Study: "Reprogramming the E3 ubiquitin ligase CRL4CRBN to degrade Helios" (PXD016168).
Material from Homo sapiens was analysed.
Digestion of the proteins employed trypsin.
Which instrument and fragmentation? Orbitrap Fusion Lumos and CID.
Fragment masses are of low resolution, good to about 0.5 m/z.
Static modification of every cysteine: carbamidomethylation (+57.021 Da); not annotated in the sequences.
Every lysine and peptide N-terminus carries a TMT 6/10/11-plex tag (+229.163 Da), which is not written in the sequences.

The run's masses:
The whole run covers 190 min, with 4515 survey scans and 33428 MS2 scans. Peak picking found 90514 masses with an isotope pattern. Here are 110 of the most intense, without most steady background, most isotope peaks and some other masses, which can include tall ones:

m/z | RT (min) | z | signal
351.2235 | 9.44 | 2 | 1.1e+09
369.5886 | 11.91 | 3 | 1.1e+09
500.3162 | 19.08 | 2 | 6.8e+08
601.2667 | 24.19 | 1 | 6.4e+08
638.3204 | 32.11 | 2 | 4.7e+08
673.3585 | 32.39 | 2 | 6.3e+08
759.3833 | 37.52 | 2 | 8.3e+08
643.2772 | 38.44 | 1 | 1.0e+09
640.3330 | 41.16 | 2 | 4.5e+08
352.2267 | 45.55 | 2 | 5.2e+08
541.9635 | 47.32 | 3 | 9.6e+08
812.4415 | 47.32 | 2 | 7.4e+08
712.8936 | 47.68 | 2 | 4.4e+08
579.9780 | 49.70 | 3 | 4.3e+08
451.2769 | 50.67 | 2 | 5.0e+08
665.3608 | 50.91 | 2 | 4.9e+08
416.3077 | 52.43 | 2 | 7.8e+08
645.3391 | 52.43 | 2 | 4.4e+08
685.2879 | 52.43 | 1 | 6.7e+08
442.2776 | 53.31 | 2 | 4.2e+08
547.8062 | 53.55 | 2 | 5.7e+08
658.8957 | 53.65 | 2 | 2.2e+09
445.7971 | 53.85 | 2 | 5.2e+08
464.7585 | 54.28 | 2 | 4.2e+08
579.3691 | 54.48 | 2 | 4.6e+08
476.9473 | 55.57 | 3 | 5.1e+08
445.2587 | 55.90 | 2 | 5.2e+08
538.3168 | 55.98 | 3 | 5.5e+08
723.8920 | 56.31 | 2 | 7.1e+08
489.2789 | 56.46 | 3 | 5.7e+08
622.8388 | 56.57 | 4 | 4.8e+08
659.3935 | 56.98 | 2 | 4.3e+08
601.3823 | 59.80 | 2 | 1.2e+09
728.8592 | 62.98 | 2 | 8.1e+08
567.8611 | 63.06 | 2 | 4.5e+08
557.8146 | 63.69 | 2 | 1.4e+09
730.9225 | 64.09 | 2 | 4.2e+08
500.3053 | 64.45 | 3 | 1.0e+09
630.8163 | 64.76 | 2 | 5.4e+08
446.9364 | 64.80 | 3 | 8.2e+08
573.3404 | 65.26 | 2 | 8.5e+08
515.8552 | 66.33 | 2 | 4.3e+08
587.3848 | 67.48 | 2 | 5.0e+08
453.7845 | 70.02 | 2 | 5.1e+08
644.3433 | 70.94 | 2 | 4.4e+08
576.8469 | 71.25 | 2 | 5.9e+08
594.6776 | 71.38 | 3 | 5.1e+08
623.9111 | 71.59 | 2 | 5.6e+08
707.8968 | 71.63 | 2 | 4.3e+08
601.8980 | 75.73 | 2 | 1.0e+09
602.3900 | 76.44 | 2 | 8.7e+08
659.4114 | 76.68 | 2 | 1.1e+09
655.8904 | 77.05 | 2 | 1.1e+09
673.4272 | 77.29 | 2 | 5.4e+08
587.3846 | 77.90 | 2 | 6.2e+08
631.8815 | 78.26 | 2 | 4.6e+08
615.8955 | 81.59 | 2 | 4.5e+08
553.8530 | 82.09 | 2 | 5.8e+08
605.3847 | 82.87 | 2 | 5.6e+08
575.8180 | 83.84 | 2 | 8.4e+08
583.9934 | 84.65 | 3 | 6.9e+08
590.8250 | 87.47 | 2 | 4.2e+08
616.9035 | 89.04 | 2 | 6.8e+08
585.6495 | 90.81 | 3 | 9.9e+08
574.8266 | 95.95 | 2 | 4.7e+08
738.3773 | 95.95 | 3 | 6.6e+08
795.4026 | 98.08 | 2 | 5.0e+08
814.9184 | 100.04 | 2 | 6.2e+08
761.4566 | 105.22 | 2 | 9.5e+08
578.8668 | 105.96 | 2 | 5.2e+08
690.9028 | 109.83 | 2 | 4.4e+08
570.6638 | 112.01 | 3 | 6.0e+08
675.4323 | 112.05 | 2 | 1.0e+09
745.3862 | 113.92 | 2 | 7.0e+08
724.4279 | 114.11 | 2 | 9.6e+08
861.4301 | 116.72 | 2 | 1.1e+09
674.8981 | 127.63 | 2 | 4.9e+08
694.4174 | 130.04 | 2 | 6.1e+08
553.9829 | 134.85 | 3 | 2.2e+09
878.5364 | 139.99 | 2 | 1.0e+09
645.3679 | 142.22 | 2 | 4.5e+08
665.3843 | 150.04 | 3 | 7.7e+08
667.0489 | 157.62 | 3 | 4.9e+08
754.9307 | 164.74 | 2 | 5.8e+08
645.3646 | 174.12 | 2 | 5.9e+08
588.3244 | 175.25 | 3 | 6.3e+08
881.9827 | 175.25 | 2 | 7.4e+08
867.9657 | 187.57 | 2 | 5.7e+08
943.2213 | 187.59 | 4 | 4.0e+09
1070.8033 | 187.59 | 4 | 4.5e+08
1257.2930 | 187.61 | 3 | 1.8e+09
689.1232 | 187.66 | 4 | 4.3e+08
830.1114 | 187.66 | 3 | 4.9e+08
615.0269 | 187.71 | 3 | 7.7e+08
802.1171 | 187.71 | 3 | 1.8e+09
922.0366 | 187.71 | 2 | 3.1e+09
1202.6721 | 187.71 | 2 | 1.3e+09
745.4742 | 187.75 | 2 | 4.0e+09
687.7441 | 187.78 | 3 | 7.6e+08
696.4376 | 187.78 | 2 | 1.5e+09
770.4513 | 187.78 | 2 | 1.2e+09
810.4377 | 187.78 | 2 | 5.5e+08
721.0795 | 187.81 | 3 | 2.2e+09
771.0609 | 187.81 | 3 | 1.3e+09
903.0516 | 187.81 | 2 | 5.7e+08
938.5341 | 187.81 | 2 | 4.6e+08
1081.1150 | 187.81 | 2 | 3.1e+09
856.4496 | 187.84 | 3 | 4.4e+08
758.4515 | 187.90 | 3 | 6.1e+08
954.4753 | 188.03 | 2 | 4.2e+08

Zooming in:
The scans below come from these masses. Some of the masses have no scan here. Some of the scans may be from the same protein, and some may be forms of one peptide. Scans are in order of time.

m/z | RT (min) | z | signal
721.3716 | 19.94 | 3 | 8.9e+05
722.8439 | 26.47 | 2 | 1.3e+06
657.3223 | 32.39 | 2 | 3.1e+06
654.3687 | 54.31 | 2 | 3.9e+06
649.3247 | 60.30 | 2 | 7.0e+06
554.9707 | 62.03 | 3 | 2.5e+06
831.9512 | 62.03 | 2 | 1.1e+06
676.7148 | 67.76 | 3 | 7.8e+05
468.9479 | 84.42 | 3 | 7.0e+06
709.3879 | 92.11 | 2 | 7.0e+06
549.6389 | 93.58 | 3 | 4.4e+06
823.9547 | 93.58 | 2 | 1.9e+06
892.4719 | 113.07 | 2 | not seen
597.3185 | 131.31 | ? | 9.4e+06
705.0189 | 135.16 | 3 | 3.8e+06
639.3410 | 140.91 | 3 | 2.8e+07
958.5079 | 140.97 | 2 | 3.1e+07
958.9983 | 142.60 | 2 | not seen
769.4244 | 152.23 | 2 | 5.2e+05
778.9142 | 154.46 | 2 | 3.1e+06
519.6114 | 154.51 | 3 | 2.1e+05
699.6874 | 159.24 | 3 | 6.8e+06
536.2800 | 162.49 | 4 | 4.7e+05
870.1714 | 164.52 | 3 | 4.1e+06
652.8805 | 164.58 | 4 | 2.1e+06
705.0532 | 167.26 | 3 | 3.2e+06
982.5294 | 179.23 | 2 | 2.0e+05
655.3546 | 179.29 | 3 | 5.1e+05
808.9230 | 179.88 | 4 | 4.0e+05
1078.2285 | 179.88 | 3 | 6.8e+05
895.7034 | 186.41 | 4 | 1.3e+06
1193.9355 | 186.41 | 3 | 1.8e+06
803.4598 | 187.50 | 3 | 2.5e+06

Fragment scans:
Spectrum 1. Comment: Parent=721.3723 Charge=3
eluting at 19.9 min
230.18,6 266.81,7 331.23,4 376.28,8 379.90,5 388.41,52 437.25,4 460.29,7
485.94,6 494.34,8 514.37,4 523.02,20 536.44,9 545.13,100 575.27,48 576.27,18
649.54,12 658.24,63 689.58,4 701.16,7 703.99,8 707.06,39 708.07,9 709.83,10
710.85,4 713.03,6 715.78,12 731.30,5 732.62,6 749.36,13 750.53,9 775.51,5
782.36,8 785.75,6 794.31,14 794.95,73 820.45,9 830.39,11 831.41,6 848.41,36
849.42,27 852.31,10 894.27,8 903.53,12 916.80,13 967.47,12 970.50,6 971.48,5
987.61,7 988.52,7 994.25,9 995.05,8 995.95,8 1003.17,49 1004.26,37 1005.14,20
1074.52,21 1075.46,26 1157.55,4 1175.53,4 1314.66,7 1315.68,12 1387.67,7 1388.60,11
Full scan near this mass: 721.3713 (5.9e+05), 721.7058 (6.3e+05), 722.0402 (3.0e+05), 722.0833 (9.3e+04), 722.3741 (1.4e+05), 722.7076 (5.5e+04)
Putative peptide: TEDSSVPETPDNERK
Reliability: very strong
Protein: Isoform 2 of SWI/SNF-related matrix-associated actin-dependent regulator of chromatin subfamily A containing DEAD/H box 1 (SMARCAD1, Q9H4L7-2) (or a close relative)
Ions assigned:
- y2²⁺, 266.81
- b1, 331.23
- y1, 376.28
- y4²⁺, 388.41
- b2, 460.29
- y6²⁺, 494.34
- y2-H2O, 514.37
- y7²⁺, 545.13
- b3, 575.27
- b3+i, 576.27
- y9²⁺, 658.24
- y10²⁺, 707.06
- p-H2O³⁺, 715.78
- b5-H2O, 731.30
- b5, 749.36
- y4, 775.51
- y12²⁺, 794.31
- a6, 820.45
- b6-H2O, 830.39
- b6-H2O+i, 831.41
- b6, 848.41
- y13²⁺, 852.31
- y14²⁺, 916.80
- y6-NH3, 970.50
- y6, 987.61
- b8, 1074.52
- b9-H2O, 1157.55
- b9, 1175.53
- y9, 1314.66
- b11, 1387.67

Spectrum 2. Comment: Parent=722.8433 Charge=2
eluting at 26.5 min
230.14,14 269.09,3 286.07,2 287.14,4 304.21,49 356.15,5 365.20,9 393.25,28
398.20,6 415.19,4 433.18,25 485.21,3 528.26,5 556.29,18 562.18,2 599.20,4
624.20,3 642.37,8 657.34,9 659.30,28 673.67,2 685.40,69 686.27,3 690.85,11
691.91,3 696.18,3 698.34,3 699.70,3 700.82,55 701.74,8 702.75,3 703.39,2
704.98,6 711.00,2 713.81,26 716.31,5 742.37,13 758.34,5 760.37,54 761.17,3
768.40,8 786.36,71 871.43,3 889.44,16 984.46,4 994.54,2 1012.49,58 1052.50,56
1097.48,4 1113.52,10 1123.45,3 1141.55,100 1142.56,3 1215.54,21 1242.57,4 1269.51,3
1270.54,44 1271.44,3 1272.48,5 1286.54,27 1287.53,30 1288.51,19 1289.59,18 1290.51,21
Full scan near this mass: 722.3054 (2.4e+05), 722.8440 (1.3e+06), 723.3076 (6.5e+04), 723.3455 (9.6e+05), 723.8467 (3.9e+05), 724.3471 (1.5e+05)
Putative peptide: YYETPEEER
Reliability: very strong
Protein: Lysine-specific demethylase 2A (KDM2A, Q9Y2K7)
Ions assigned:
- y2-H2O, 286.07
- y2-NH3, 287.14
- y2, 304.21
- a1, 365.20
- b1, 393.25
- y3-H2O, 415.19
- y3, 433.18
- a2, 528.26
- b2, 556.29
- y4, 562.18
- y5-NH3, 642.37
- a3, 657.34
- y5, 659.30
- b3, 685.40
- b3+i, 686.27
- p-H2O²⁺, 713.81
- y6-H2O, 742.37
- y6, 760.37
- b4-H2O, 768.40
- b4, 786.36
- y7-H2O, 871.43
- y7, 889.44
- a6, 984.46
- b6-H2O, 994.54
- b6, 1012.49
- y8, 1052.50
- a7, 1113.52
- b7-H2O, 1123.45
- b7, 1141.55
- b7+i, 1142.56
- a8, 1242.57
- b8, 1270.54
- b8+i, 1271.44

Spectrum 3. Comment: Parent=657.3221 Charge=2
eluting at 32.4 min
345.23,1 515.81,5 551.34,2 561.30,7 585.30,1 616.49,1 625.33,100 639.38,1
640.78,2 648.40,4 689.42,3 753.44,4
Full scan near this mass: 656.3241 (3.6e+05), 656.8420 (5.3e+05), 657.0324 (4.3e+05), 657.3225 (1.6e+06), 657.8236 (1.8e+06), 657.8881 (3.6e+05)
Putative peptide: DTDM(+15.99)FQVGR
Reliability: strong
Protein: E3 ubiquitin-protein ligase pellino homolog 2 (PELI2, Q9HAT8)
Ions assigned:
- b1, 345.23
- b3, 561.30
- p-H2O²⁺, 648.40
- y6, 753.44

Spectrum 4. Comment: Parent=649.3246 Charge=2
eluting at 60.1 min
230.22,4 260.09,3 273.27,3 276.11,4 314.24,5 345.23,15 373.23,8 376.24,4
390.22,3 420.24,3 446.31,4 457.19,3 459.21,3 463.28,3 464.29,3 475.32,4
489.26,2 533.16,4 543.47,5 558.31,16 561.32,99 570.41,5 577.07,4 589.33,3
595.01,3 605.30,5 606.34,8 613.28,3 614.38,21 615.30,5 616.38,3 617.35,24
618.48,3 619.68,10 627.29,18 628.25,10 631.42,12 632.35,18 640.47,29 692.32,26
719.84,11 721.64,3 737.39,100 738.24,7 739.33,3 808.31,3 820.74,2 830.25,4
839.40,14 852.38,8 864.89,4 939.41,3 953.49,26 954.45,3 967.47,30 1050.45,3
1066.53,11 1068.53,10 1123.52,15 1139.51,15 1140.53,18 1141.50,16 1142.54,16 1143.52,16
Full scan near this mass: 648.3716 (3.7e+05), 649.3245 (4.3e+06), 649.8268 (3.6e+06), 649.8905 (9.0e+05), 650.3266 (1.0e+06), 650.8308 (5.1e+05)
Relative to scan 3, this peptide measures about 15.99 Da lighter. Recurring here: that scan's b1 and b3. Shifted by that mass: scan 3's y6 to 737.39.
Putative peptide: DTDMFQVGR
Reliability: very strong
Protein: E3 ubiquitin-protein ligase pellino homolog 2 (PELI2, Q9HAT8)
Ions assigned:
- y4²⁺, 230.22
- y3-NH3, 314.24
- b1, 345.23
- b2, 446.31
- y4, 459.21
- b3, 561.32
- y5-NH3, 589.33
- y5, 606.34
- p-H2O²⁺, 640.47
- b4, 692.32
- y6, 737.39
- y6+i, 738.24
- b5, 839.40
- y7, 852.38
- y8, 953.49
- y8+i, 954.45
- b6, 967.47
- b7, 1066.53
- b8, 1123.52

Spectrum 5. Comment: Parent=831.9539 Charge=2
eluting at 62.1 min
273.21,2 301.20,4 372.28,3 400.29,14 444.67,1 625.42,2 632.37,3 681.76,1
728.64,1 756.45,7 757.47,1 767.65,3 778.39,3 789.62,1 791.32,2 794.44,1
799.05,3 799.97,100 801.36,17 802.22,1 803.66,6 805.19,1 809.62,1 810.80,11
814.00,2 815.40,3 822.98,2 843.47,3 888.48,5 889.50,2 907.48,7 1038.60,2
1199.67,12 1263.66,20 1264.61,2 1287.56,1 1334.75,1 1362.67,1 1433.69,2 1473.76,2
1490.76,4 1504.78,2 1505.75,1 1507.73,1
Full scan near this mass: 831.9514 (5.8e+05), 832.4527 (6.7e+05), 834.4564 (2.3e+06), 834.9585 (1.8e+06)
Putative peptide: AVPQMPTGM(+15.99)EK
Reliability: very strong
Protein: Enhancer of polycomb homolog 2 (EPC2, Q52LR7) (or a close relative)
Ions assigned:
- a1, 273.21
- b1, 301.20
- a2, 372.28
- b2, 400.29
- b4, 625.42
- y9²⁺, 632.37
- b5, 756.45
- b5+i, 757.47
- p-H2O²⁺, 822.98
- y6, 907.48
- y7, 1038.60
- y9, 1263.66
- y9+i, 1264.61

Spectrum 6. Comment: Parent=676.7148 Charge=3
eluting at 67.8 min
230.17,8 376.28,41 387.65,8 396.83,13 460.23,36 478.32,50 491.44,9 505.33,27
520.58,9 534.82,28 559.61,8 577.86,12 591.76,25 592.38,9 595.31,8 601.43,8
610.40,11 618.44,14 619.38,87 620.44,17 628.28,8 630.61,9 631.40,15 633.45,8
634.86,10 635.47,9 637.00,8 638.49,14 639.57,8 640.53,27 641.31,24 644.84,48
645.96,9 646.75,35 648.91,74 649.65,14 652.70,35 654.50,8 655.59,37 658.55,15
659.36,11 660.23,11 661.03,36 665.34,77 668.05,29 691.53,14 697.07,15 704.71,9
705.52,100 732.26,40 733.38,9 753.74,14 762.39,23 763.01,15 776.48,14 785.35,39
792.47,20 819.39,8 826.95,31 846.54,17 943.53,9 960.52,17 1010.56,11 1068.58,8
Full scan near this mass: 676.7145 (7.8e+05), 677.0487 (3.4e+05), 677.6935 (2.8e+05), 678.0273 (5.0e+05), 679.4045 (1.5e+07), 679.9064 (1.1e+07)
Putative peptide: PNHTIYINNLNEK
Reliability: very strong
Protein: U1 small nuclear ribonucleoprotein A (SNRPA, P09012)
Ions assigned:
- y1, 376.28
- b5-H2O²⁺, 387.65
- b5²⁺, 396.83
- b6²⁺, 478.32
- y2, 505.33
- b7²⁺, 534.82
- b8²⁺, 591.76
- y3-H2O, 601.43
- y3, 619.38
- y3+i, 620.44
- b9²⁺, 648.91
- b10²⁺, 705.52
- y4, 732.26
- y4+i, 733.38
- b11²⁺, 762.39
- b5, 792.47
- b12²⁺, 826.95
- y5, 846.54
- y6-NH3, 943.53
- y6, 960.52
- b7, 1068.58

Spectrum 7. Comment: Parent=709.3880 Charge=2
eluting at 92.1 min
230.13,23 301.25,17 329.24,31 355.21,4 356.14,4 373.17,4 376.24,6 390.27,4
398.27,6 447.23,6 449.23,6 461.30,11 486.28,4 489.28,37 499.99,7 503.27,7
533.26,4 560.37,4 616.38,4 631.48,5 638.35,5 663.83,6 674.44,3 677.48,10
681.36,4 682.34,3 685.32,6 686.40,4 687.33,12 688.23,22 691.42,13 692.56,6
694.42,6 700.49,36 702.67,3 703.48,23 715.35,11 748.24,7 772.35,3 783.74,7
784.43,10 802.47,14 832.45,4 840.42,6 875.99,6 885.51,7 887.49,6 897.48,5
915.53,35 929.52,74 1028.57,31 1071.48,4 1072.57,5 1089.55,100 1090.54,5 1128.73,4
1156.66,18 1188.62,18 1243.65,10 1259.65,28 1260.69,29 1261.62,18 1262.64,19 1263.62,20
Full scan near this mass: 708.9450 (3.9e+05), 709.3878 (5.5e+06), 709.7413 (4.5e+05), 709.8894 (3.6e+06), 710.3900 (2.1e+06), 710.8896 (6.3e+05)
Putative peptide: VCPESLLQSR
Reliability: very strong
Protein: Inositol 1,4,5-triphosphate receptor associated 2 (IRAG2, Q12912)
Ions assigned:
- a1, 301.25
- b1, 329.24
- y3-NH3, 373.17
- y3, 390.27
- a2, 461.30
- y4-NH3, 486.28
- b2, 489.28
- y4, 503.27
- y5, 616.38
- y6-H2O, 685.32
- a4, 687.33
- p-H2O²⁺, 700.49
- y6, 703.48
- b4, 715.35
- b5-H2O, 784.43
- b5, 802.47
- y7, 832.45
- a6, 887.49
- b6-H2O, 897.48
- b6, 915.53
- y8, 929.52
- b7, 1028.57
- y9-H2O, 1071.48
- y9-NH3, 1072.57
- y9, 1089.55
- y9+i, 1090.54
- a8, 1128.73
- b8, 1156.66
- b9, 1243.65

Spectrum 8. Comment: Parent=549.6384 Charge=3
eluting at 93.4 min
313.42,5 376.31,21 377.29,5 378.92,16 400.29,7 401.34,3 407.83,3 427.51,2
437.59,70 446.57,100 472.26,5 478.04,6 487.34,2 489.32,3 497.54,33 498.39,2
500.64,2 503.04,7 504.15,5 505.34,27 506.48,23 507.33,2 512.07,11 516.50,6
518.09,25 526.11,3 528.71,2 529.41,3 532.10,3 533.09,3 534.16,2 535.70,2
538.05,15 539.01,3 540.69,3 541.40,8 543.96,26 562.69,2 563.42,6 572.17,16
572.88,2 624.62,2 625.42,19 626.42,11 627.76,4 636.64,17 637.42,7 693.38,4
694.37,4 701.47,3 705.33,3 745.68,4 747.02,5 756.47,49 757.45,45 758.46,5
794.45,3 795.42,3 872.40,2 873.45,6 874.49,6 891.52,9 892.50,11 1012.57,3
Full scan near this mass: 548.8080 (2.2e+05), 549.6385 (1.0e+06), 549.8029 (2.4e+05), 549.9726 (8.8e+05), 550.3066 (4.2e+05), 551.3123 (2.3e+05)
Relative to scan 5, this peptide measures about 16.00 Da lighter. The peaks in common include that scan's b2, b4 and b5. Shifted by that mass: that scan's y6 to 891.52.
Putative peptide: AVPQMPTGMEK
Reliability: very strong
Protein: Enhancer of polycomb homolog 2 (EPC2, Q52LR7) (or a close relative)
Ions assigned:
- y1, 376.31
- y1+i, 377.29
- b5²⁺, 378.92
- b2, 400.29
- y6²⁺, 446.57
- y2-H2O, 487.34
- b8-H2O²⁺ or b3, 497.54
- y2, 505.34
- y7²⁺, 512.07
- p-H2O³⁺, 543.96
- b9²⁺, 572.17
- b4, 625.42
- b10²⁺, 636.64
- y4, 693.38
- b5, 756.47
- y5, 794.45
- y6, 891.52

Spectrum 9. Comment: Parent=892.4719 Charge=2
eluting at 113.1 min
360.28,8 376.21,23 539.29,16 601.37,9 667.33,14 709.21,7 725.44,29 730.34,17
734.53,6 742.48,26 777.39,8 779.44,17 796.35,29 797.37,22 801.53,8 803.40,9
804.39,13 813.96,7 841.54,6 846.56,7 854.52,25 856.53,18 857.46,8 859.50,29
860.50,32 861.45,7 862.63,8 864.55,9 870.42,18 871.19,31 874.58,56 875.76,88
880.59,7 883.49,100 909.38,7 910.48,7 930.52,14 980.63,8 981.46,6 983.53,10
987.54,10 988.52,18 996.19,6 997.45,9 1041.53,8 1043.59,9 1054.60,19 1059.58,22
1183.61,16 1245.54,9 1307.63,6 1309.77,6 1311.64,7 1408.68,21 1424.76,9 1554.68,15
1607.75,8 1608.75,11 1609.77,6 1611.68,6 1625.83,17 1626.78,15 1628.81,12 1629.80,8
Putative peptide: not identified

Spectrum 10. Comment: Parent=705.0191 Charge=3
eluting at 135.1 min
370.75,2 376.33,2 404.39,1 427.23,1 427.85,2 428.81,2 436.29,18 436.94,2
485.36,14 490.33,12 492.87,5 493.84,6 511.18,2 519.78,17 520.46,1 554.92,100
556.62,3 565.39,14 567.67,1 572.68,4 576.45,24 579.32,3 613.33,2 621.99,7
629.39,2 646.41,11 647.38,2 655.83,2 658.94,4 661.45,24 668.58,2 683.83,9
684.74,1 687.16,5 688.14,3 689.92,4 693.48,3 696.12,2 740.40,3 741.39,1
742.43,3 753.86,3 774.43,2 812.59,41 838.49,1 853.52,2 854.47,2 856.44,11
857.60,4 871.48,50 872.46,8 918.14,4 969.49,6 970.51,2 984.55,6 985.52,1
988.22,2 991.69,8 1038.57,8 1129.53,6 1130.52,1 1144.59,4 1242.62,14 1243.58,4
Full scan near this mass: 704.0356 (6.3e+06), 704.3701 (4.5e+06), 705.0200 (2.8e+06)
Putative peptide: DAYYNLCLPQRPNM(+15.99)I
Reliability: very strong
Protein: Ufm1-specific protease 2 (UFSP2, Q9NUQ7)
Ions assigned:
- y7²⁺, 436.29
- b6²⁺, 485.36
- y4, 490.33
- y8²⁺, 492.87
- b7²⁺, 565.39
- b3, 579.32
- b8²⁺, 621.99
- y5, 646.41
- y5+i, 647.38
- b9-H2O²⁺, 661.45
- b4, 742.43
- b11²⁺, 812.59
- y7-NH3, 854.47
- b5, 856.44
- b5+i, 857.60
- y7, 871.48
- y7+i, 872.46
- b13²⁺, 918.14
- b6, 969.49
- b6+i, 970.51
- y8, 984.55
- y8+i, 985.52
- b14²⁺, 991.69
- b7, 1129.53
- b7+i, 1130.52
- y9, 1144.59
- b8, 1242.62
- b8+i, 1243.58

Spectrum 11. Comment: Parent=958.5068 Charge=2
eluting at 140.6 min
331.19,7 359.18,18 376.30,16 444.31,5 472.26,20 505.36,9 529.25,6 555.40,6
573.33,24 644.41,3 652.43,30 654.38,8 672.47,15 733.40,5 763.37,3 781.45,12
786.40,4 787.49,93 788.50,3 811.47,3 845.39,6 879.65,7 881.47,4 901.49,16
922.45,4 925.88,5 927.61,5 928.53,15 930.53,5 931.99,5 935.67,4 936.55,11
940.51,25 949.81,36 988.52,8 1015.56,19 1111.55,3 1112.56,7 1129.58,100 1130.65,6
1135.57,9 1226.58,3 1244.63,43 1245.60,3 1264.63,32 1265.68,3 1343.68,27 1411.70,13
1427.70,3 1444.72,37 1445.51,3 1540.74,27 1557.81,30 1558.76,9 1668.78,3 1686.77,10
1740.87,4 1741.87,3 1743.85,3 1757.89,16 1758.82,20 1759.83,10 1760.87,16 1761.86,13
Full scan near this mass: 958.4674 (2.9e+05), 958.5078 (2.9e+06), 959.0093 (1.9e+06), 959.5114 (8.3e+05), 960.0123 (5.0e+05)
Putative peptide: ELTVDNSFEFEK
Reliability: very strong
Protein: Probable ribosome biogenesis protein RLP24 (RSL24D1, Q9UHA3)
Ions assigned:
- a1, 331.19
- b1, 359.18
- y1, 376.30
- a2, 444.31
- b2, 472.26
- y2, 505.36
- b3-H2O, 555.40
- b3, 573.33
- a4, 644.41
- y3, 652.43
- b4-H2O, 654.38
- b4, 672.47
- y4-H2O, 763.37
- y4, 781.45
- b5, 787.49
- b5+i, 788.50
- b6, 901.49
- y5, 928.53
- p-H2O²⁺, 949.81
- b7, 988.52
- y6, 1015.56
- y7-H2O, 1111.55
- y7-NH3, 1112.56
- y7, 1129.58
- y7+i, 1130.65
- b8, 1135.57
- y8-H2O, 1226.58
- y8, 1244.63
- y8+i, 1245.60
- b9, 1264.63
- b9+i, 1265.68
- y9, 1343.68
- b10, 1411.70
- y10-NH3, 1427.70
- y10, 1444.72
- b11, 1540.74
- y11, 1557.81
- y11+i, 1558.76

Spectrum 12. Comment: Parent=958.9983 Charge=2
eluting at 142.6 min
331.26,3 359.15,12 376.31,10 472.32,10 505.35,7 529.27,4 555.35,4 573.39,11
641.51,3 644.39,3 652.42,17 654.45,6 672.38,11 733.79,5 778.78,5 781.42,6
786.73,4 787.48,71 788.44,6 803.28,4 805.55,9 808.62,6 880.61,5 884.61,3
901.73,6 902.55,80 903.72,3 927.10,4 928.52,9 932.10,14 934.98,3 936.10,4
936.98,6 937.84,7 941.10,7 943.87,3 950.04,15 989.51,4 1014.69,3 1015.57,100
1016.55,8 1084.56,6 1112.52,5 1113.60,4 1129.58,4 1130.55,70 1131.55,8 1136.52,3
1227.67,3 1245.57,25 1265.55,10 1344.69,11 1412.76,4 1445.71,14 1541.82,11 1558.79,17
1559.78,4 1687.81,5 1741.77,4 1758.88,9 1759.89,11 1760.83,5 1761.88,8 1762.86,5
Against scan 11, this peptide measures about 0.98 Da heavier. Shared peaks include scan 11's b4, b5, y1, y2, y3, y4, y5 and y6.
Putative peptide: ELTVDN(+0.98)SFEFEK
Reliability: very strong
Protein: Probable ribosome biogenesis protein RLP24 (RSL24D1, Q9UHA3)
Ions assigned:
- a1, 331.26
- b1, 359.15
- y1, 376.31
- b2, 472.32
- y2, 505.35
- b3-H2O, 555.35
- b3, 573.39
- a4, 644.39
- y3, 652.42
- b4-H2O, 654.45
- b4, 672.38
- y4, 781.42
- b5, 787.48
- b5+i, 788.44
- b6-H2O, 884.61
- b6, 902.55
- b6+i, 903.72
- y5, 928.52
- p-H2O²⁺, 950.04
- b7, 989.51
- y6, 1015.57
- y6+i, 1016.55
- y7-H2O, 1112.52
- y7, 1130.55
- y7+i, 1131.55
- b8, 1136.52
- y8-H2O, 1227.67
- y8, 1245.57
- b9, 1265.55
- y9, 1344.69
- b10, 1412.76
- y10, 1445.71
- b11 or y11-NH3, 1541.82
- y11, 1558.79
- y11+i, 1559.78

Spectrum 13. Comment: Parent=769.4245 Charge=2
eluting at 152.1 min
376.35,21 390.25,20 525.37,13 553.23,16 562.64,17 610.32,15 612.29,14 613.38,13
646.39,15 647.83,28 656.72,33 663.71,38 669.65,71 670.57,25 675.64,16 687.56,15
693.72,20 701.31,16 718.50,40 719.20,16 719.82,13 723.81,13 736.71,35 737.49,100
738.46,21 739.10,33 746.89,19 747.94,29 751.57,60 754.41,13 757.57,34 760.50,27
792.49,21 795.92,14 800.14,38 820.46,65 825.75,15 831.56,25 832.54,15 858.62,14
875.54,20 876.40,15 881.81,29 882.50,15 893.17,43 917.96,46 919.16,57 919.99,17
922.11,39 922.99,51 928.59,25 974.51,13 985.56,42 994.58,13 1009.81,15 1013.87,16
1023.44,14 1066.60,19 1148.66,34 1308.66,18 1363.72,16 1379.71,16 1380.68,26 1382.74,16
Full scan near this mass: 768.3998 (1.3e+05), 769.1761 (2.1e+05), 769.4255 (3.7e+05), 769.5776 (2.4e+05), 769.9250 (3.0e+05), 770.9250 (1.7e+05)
Putative peptide: CYGPIPYGLIR
Reliability: very strong
Protein: Mitochondrial inner membrane protease subunit 1 (IMMP1L, Q96LU5)
Ions assigned:
- b1, 390.25
- a2, 525.37
- b2, 553.23
- b3, 610.32
- y6, 718.50
- p-H2O²⁺, 760.50
- a5, 792.49
- b5, 820.46
- y7, 831.56
- y7+i, 832.54
- y8, 928.59
- y9, 985.56
- y10, 1148.66
- b10, 1363.72

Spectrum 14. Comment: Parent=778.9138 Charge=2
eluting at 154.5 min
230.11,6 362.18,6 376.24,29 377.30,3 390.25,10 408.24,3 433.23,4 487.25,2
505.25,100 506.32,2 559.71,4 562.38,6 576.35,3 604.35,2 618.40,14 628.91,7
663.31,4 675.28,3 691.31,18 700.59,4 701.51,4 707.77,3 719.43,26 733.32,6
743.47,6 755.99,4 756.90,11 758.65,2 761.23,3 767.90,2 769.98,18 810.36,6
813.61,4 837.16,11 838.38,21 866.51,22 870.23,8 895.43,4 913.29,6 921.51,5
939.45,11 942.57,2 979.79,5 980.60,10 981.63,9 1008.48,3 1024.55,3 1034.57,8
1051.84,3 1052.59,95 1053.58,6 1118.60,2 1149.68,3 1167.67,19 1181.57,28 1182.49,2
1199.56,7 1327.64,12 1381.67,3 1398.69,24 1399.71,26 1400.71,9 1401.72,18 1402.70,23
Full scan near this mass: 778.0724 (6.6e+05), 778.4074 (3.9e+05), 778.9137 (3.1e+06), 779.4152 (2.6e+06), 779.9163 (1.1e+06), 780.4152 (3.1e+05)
Putative peptide: CDWFTLEK
Reliability: very strong
Protein: Inositol 1,4,5-triphosphate receptor associated 2 (IRAG2, Q12912)
Ions assigned:
- a1, 362.18
- y1, 376.24
- y1+i, 377.30
- b1, 390.25
- b2-H2O, 487.25
- b2 or y2, 505.25
- y3, 618.40
- a3, 663.31
- b3, 691.31
- y4, 719.43
- p-H2O²⁺, 769.98
- a4, 810.36
- b4, 838.38
- y5, 866.51
- b5-H2O, 921.51
- b5, 939.45
- a6, 1024.55
- y6-H2O or b6-H2O, 1034.57
- y6, 1052.59
- y6+i, 1053.58
- y7-H2O, 1149.68
- y7, 1167.67
- b7, 1181.57
- b7+i, 1182.49

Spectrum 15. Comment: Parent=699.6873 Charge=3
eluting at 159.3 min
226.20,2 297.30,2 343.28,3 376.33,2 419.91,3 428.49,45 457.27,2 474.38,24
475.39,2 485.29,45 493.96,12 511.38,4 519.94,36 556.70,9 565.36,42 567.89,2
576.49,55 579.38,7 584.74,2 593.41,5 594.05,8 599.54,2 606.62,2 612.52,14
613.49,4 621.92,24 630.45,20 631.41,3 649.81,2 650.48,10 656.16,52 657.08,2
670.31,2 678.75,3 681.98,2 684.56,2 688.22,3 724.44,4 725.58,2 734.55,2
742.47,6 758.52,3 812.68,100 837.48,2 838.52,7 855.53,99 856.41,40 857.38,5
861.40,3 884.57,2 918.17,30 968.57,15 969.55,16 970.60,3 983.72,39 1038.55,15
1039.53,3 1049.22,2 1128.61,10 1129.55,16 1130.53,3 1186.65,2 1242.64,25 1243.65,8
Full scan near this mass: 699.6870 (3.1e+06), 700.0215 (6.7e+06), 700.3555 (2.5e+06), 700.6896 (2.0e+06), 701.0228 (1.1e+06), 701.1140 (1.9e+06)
Relative to scan 10, this peptide measures about 16.00 Da lighter. Shared peaks include scan 10's b3, b4, b6, b7, b8, b11²⁺ and b13²⁺. Shifted by that mass, divided by the ion's charge: that scan's b14²⁺ to 983.72, y4 to 474.38, y5 to 630.45, y7 to 855.53, y7²⁺ to 428.49.
Putative peptide: DAYYNLCLPQRPNMI
Reliability: very strong
Protein: Ufm1-specific protease 2 (UFSP2, Q9NUQ7)
Ions assigned:
- y7²⁺, 428.49
- y4-NH3, 457.27
- y4, 474.38
- y4+i, 475.39
- b3, 579.38
- y5, 630.45
- y5+i, 631.41
- b4-H2O, 724.44
- b4-H2O+i, 725.58
- b4, 742.47
- y6, 758.52
- b11²⁺, 812.68
- y7, 855.53
- b13²⁺, 918.17
- y8, 968.57
- b6, 969.55
- b6+i, 970.60
- b14²⁺, 983.72
- y9, 1128.61
- b7, 1129.55
- b7+i, 1130.53
- b8, 1242.64
- b8+i, 1243.65

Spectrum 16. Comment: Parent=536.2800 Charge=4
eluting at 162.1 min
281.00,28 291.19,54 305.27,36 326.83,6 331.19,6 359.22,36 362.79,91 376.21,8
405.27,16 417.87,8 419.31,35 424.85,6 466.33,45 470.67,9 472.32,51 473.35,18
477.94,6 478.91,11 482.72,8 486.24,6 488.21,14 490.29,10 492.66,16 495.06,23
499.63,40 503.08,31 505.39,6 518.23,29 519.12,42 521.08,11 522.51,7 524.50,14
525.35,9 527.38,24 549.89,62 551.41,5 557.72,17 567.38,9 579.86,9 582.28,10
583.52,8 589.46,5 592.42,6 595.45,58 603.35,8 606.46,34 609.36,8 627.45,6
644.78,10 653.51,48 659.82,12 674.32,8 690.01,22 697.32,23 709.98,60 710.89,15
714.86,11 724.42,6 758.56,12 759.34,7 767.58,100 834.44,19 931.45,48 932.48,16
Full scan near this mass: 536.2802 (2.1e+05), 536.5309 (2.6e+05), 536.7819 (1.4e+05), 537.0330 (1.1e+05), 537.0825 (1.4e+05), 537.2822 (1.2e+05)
Putative peptide: ELHDLFNLPHDRPYF
Reliability: very strong
Protein: Ufm1-specific protease 2 (UFSP2, Q9NUQ7)
Ions assigned:
- b3²⁺, 305.27
- a1, 331.19
- b1, 359.22
- b4²⁺, 362.79
- y6²⁺, 417.87
- b5²⁺, 419.31
- y7²⁺, 466.33
- b2, 472.32
- b2+i, 473.35
- b7²⁺, 549.89
- y9²⁺, 579.86
- y4, 582.28
- y14³⁺, 595.45
- b8²⁺, 606.46
- b3, 609.36
- y10²⁺, 653.51
- y5, 697.32
- y11²⁺, 709.98
- b4, 724.42
- y12-H2O²⁺, 758.56
- y12²⁺, 767.58
- y6, 834.44
- y7, 931.45
- y7+i, 932.48

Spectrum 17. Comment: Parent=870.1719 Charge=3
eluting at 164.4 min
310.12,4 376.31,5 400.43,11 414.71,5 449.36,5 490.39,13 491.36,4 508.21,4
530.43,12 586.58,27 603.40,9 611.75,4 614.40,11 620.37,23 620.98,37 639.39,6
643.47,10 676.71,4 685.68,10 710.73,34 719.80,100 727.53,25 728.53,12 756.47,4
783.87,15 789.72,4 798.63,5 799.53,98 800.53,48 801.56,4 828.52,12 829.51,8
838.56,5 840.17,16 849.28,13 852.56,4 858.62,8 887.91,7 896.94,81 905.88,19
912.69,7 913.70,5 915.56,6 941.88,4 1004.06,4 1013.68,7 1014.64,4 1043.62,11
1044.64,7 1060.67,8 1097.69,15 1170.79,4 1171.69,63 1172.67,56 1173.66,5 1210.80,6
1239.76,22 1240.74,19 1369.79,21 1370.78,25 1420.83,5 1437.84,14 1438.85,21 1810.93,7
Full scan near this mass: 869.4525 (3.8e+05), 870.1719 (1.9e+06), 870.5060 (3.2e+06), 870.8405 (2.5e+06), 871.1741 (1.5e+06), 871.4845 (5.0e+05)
Putative peptide: AEALITSQQPTPETLPVINK
Reliability: very strong
Protein: Enhancer of polycomb homolog 2 (EPC2, Q52LR7)
Ions assigned:
- y1, 376.31
- y5²⁺, 400.43
- y2, 490.39
- y2+i, 491.36
- y3, 603.40
- b4, 614.40
- y9²⁺, 620.37
- b11²⁺, 685.68
- y11-H2O²⁺, 710.73
- y11²⁺, 719.80
- b5, 727.53
- b5+i, 728.53
- y12²⁺, 783.87
- b13²⁺, 798.63
- y5, 799.53
- y5+i, 800.53
- b6, 828.52
- b6+i, 829.51
- y13-H2O²⁺, 838.56
- b14-H2O²⁺, 840.17
- b14²⁺, 849.28
- b15²⁺, 905.88
- y6, 912.69
- y6+i, 913.70
- b7, 915.56
- y15²⁺, 941.88
- y7, 1013.68
- y7+i, 1014.64
- b8, 1043.62
- b8+i, 1044.64
- b9, 1171.69
- b9+i, 1172.67
- y9, 1239.76
- y9+i, 1240.74
- b11, 1369.79
- y11-NH3, 1420.83
- y11, 1437.84
- a12, 1438.85

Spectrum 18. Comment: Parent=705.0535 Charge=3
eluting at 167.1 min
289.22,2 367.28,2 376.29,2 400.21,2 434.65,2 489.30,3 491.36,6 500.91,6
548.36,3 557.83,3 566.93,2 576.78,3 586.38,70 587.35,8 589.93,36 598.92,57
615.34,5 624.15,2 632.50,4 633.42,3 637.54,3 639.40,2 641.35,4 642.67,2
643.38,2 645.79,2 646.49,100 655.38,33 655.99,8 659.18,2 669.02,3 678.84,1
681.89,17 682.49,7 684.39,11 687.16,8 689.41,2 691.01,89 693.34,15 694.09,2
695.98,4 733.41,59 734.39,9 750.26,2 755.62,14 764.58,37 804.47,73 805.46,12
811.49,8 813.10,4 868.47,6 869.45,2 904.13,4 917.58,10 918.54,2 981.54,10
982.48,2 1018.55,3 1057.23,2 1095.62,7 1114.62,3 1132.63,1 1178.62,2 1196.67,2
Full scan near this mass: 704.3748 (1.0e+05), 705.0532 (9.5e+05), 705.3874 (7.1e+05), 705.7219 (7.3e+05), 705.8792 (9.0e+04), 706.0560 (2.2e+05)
Putative peptide: PQCPVGLNTLAFPSINR
Reliability: very strong
Protein: E3 ubiquitin-protein ligase pellino homolog 2 (PELI2, Q9HAT8)
Ions assigned:
- y2, 289.22
- y4, 489.30
- y9-H2O²⁺, 500.91
- b8²⁺, 548.36
- y10-H2O²⁺, 557.83
- y5, 586.38
- b9-H2O²⁺, 589.93
- b9²⁺, 598.92
- b3, 615.34
- b10-H2O²⁺, 646.49
- b10²⁺, 655.38
- b11-H2O²⁺, 681.89
- a4, 684.39
- b11²⁺, 691.01
- y6, 733.41
- y6+i, 734.39
- b12-H2O²⁺, 755.62
- b12²⁺, 764.58
- y7, 804.47
- y7+i, 805.46
- b5, 811.49
- b13²⁺, 813.10
- b6, 868.47
- b6+i, 869.45
- b15-H2O²⁺, 904.13
- y8, 917.58
- y8+i, 918.54
- b7, 981.54
- b7+i, 982.48
- y9, 1018.55
- b8, 1095.62
- y10-H2O, 1114.62
- y10, 1132.63
- b9-H2O, 1178.62
- b9, 1196.67

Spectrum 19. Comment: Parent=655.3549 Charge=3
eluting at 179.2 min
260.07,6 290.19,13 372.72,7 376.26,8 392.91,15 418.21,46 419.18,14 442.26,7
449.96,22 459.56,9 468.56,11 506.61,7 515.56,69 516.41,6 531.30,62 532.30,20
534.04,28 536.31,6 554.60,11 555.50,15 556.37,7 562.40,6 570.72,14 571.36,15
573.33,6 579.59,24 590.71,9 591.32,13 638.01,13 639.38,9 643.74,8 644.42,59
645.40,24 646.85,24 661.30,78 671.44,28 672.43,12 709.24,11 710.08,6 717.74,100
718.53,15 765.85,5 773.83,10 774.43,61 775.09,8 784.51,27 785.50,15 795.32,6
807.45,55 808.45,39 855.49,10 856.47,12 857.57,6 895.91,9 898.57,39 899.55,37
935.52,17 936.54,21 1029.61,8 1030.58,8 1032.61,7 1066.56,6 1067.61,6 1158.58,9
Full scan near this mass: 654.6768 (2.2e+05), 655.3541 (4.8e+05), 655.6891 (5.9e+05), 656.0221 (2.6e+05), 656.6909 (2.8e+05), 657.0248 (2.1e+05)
Putative peptide: VINDLNMQYLIQDR
Reliability: very strong
Protein: Inositol hexakisphosphate and diphosphoinositol-pentakisphosphate kinase 2 (PPIP5K2, O43314)
Ions assigned:
- y2, 290.19
- b5²⁺, 392.91
- y3, 418.21
- y3+i, 419.18
- b2, 442.26
- b6²⁺, 449.96
- y7²⁺, 468.56
- b7²⁺, 515.56
- y4, 531.30
- y4+i, 532.30
- y8²⁺, 534.04
- b8²⁺, 579.59
- y9²⁺, 590.71
- y5, 644.42
- y5+i, 645.40
- b9²⁺, 661.30
- b4, 671.44
- b4+i, 672.43
- b10²⁺, 717.74
- b11²⁺, 773.83
- b5, 784.51
- b5+i, 785.50
- y6, 807.45
- b6, 898.57
- y7, 935.52
- b7, 1029.61
- y8, 1066.56

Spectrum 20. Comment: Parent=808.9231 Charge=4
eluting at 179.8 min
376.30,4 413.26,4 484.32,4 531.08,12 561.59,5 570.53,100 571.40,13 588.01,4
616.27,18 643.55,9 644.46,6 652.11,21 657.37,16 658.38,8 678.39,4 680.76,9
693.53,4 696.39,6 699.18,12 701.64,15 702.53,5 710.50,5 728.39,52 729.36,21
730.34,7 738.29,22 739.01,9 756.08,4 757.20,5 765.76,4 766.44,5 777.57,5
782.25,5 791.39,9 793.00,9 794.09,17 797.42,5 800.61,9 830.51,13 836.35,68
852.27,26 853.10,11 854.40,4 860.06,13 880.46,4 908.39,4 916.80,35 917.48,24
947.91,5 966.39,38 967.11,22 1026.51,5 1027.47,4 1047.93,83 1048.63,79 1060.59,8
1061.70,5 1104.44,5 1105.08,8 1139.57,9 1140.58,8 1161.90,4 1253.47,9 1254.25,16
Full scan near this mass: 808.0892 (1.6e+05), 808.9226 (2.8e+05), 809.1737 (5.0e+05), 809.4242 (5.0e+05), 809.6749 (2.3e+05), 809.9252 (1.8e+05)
Putative peptide: GSPGEAPSNIYVEVEDEGLPATLGHPVLR
Reliability: very strong
Protein: SH2 domain-containing protein 2A (SH2D2A, Q9NP31)
Ions assigned:
- y4, 484.32
- y10²⁺, 531.08
- b10²⁺, 570.53
- b5, 657.37
- b5+i, 658.38
- y6, 678.39
- b6-H2O, 710.50
- b6, 728.39
- b6+i, 729.36
- y14²⁺, 738.29
- y7, 791.39
- y16²⁺, 852.27
- y17²⁺, 916.80
- y18²⁺, 966.39
- b9, 1026.51
- b9+i, 1027.47
- y19²⁺, 1047.93
- y10, 1060.59
- y10+i, 1061.70
- b10, 1139.57
- b10+i, 1140.58
- y23²⁺, 1253.47

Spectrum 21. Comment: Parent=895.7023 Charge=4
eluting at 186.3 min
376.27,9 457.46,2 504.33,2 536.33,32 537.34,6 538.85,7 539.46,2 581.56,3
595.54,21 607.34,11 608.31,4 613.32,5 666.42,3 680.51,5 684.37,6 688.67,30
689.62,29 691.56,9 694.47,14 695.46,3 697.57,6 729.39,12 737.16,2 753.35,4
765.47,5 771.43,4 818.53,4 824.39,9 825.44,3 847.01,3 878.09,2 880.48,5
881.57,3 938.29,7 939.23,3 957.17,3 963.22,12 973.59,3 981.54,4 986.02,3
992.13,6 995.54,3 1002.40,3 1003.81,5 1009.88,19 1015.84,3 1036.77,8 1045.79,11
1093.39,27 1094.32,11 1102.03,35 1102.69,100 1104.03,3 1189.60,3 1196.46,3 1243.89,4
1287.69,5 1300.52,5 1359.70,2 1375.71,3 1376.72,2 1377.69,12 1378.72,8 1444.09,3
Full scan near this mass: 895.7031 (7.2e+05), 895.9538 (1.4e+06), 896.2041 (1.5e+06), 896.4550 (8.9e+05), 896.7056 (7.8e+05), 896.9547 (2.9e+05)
Putative peptide: ICHSSVYIWPSSDINTIPGELTDASACK
Reliability: very strong
Protein: Ufm1-specific protease 2 (UFSP2, Q9NUQ7)
Ions assigned:
- y1, 376.27
- y2, 536.33
- y2+i, 537.34
- b8²⁺, 595.54
- y3, 607.34
- y3+i, 608.31
- b9²⁺, 688.67
- y4, 694.47
- y4+i, 695.46
- y5, 765.47
- b12²⁺, 824.39
- y6, 880.48
- y7, 981.54
- b16-H2O²⁺, 1036.77
- b16²⁺ or y18-H2O²⁺, 1045.79
- b17-H2O²⁺ or b17-NH3²⁺, 1093.39
- b17²⁺, 1102.03
- b8, 1189.60
- y11-H2O, 1359.70
- b9, 1375.71
- b9+i, 1376.72
- y11, 1377.69
- y11+i, 1378.72

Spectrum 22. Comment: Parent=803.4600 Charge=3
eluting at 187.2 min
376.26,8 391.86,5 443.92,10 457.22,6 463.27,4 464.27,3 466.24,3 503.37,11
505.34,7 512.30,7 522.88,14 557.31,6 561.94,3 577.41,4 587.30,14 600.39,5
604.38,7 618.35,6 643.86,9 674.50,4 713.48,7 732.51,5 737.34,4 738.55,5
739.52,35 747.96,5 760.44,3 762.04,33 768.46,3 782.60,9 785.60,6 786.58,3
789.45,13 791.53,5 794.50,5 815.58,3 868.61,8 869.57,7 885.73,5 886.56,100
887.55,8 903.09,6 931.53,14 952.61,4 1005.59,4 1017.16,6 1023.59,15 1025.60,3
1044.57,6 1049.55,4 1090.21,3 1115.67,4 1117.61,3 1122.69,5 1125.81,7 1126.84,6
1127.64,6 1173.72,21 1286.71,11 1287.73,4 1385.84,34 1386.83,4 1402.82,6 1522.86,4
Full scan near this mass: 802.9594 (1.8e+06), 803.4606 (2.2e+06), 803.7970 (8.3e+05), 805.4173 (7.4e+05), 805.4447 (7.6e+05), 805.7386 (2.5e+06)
Putative peptide: ELQLSMLEIVHPGQVEK
Reliability: very strong
Protein: IQ calmodulin-binding motif-containing protein 1 (IQCB1, Q15051)
Ions assigned:
- y1, 376.26
- y6²⁺, 443.92
- y2, 505.34
- y7²⁺, 512.30
- b7²⁺, 522.88
- y8²⁺, 561.94
- b8²⁺, 587.30
- b3, 600.39
- y3, 604.38
- y9²⁺, 618.35
- b9²⁺, 643.86
- b4, 713.48
- y4, 732.51
- y11²⁺, 739.52
- b11²⁺, 762.04
- b5-H2O, 782.60
- y5, 789.45
- y6-H2O, 868.61
- y6, 886.56
- y6+i, 887.55
- b14²⁺, 903.09
- b6, 931.53
- b15²⁺, 952.61
- y7-H2O, 1005.59
- y7, 1023.59
- y16²⁺, 1025.60
- b7, 1044.57
- y8, 1122.69
- b8, 1173.72
- b9, 1286.71
- b9+i, 1287.73
- b10, 1385.84
- b10+i, 1386.83
- b11, 1522.86

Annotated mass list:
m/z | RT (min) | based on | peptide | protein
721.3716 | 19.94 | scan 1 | TEDSSVPETPDNERK | SMARCAD1 (or a close relative)
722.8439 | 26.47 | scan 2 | YYETPEEER | KDM2A
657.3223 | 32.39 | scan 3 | DTDM(+15.99)FQVGR | PELI2
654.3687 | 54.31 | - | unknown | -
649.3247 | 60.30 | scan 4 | DTDMFQVGR | PELI2
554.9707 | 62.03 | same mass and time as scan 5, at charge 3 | AVPQMPTGM(+15.99)EK | EPC2 (or a close relative)
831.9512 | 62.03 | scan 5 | AVPQMPTGM(+15.99)EK | EPC2 (or a close relative)
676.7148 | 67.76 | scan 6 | PNHTIYINNLNEK | SNRPA
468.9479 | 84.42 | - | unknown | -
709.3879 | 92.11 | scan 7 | VCPESLLQSR | IRAG2
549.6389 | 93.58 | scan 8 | AVPQMPTGMEK | EPC2 (or a close relative)
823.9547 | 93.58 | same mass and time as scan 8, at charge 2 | AVPQMPTGMEK | EPC2 (or a close relative)
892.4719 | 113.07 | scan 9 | unknown | -
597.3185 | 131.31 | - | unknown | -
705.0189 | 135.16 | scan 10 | DAYYNLCLPQRPNM(+15.99)I | UFSP2
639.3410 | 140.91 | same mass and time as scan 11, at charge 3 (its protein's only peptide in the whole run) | ELTVDNSFEFEK | RSL24D1 (rests on one peptide)
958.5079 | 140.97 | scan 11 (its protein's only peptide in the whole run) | ELTVDNSFEFEK | RSL24D1 (rests on one peptide)
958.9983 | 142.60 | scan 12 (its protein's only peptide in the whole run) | ELTVDN(+0.98)SFEFEK | RSL24D1 (rests on one peptide)
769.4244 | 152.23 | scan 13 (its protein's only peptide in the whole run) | CYGPIPYGLIR | IMMP1L (rests on one peptide)
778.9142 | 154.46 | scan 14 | CDWFTLEK | IRAG2
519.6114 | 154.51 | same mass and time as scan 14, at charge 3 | CDWFTLEK | IRAG2
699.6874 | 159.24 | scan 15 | DAYYNLCLPQRPNMI | UFSP2
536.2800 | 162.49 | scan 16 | ELHDLFNLPHDRPYF | UFSP2
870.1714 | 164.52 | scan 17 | AEALITSQQPTPETLPVINK | EPC2
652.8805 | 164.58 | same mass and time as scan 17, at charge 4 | AEALITSQQPTPETLPVINK | EPC2
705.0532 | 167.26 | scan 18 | PQCPVGLNTLAFPSINR | PELI2
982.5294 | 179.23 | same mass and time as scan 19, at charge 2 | VINDLNMQYLIQDR | PPIP5K2
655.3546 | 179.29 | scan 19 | VINDLNMQYLIQDR | PPIP5K2
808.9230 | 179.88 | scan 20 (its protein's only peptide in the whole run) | GSPGEAPSNIYVEVEDEGLPATLGHPVLR | SH2D2A (rests on one peptide)
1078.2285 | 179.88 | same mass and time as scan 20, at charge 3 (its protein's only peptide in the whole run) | GSPGEAPSNIYVEVEDEGLPATLGHPVLR | SH2D2A (rests on one peptide)
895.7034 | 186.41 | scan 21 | ICHSSVYIWPSSDINTIPGELTDASACK | UFSP2
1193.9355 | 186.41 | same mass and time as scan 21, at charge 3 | ICHSSVYIWPSSDINTIPGELTDASACK | UFSP2
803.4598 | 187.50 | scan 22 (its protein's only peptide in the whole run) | ELQLSMLEIVHPGQVEK | IQCB1 (rests on one peptide)

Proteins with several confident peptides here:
- Scans 3, 4 and 18: 2 peptides of E3 ubiquitin-protein ligase pellino homolog 2 (PELI2, Q9HAT8). These scans cover residues 98-106 and 282-298 of its 420 residues.
- Scans 5, 8 and 17: 2 peptides of Enhancer of polycomb homolog 2 (EPC2, Q52LR7). These scans cover residues 37-47 and 343-362 of its 807 residues. 1 of the peptides could also come from a close relative.
- Scans 7 and 14: 2 peptides of Inositol 1,4,5-triphosphate receptor associated 2 (IRAG2, Q12912). These scans cover residues 71-80 and 223-230 of its 555 residues.
- Scans 10, 15, 16 and 21: 3 peptides of Ufm1-specific protease 2 (UFSP2, Q9NUQ7). These scans cover residues 55-82, 229-243 and 455-469 of its 469 residues.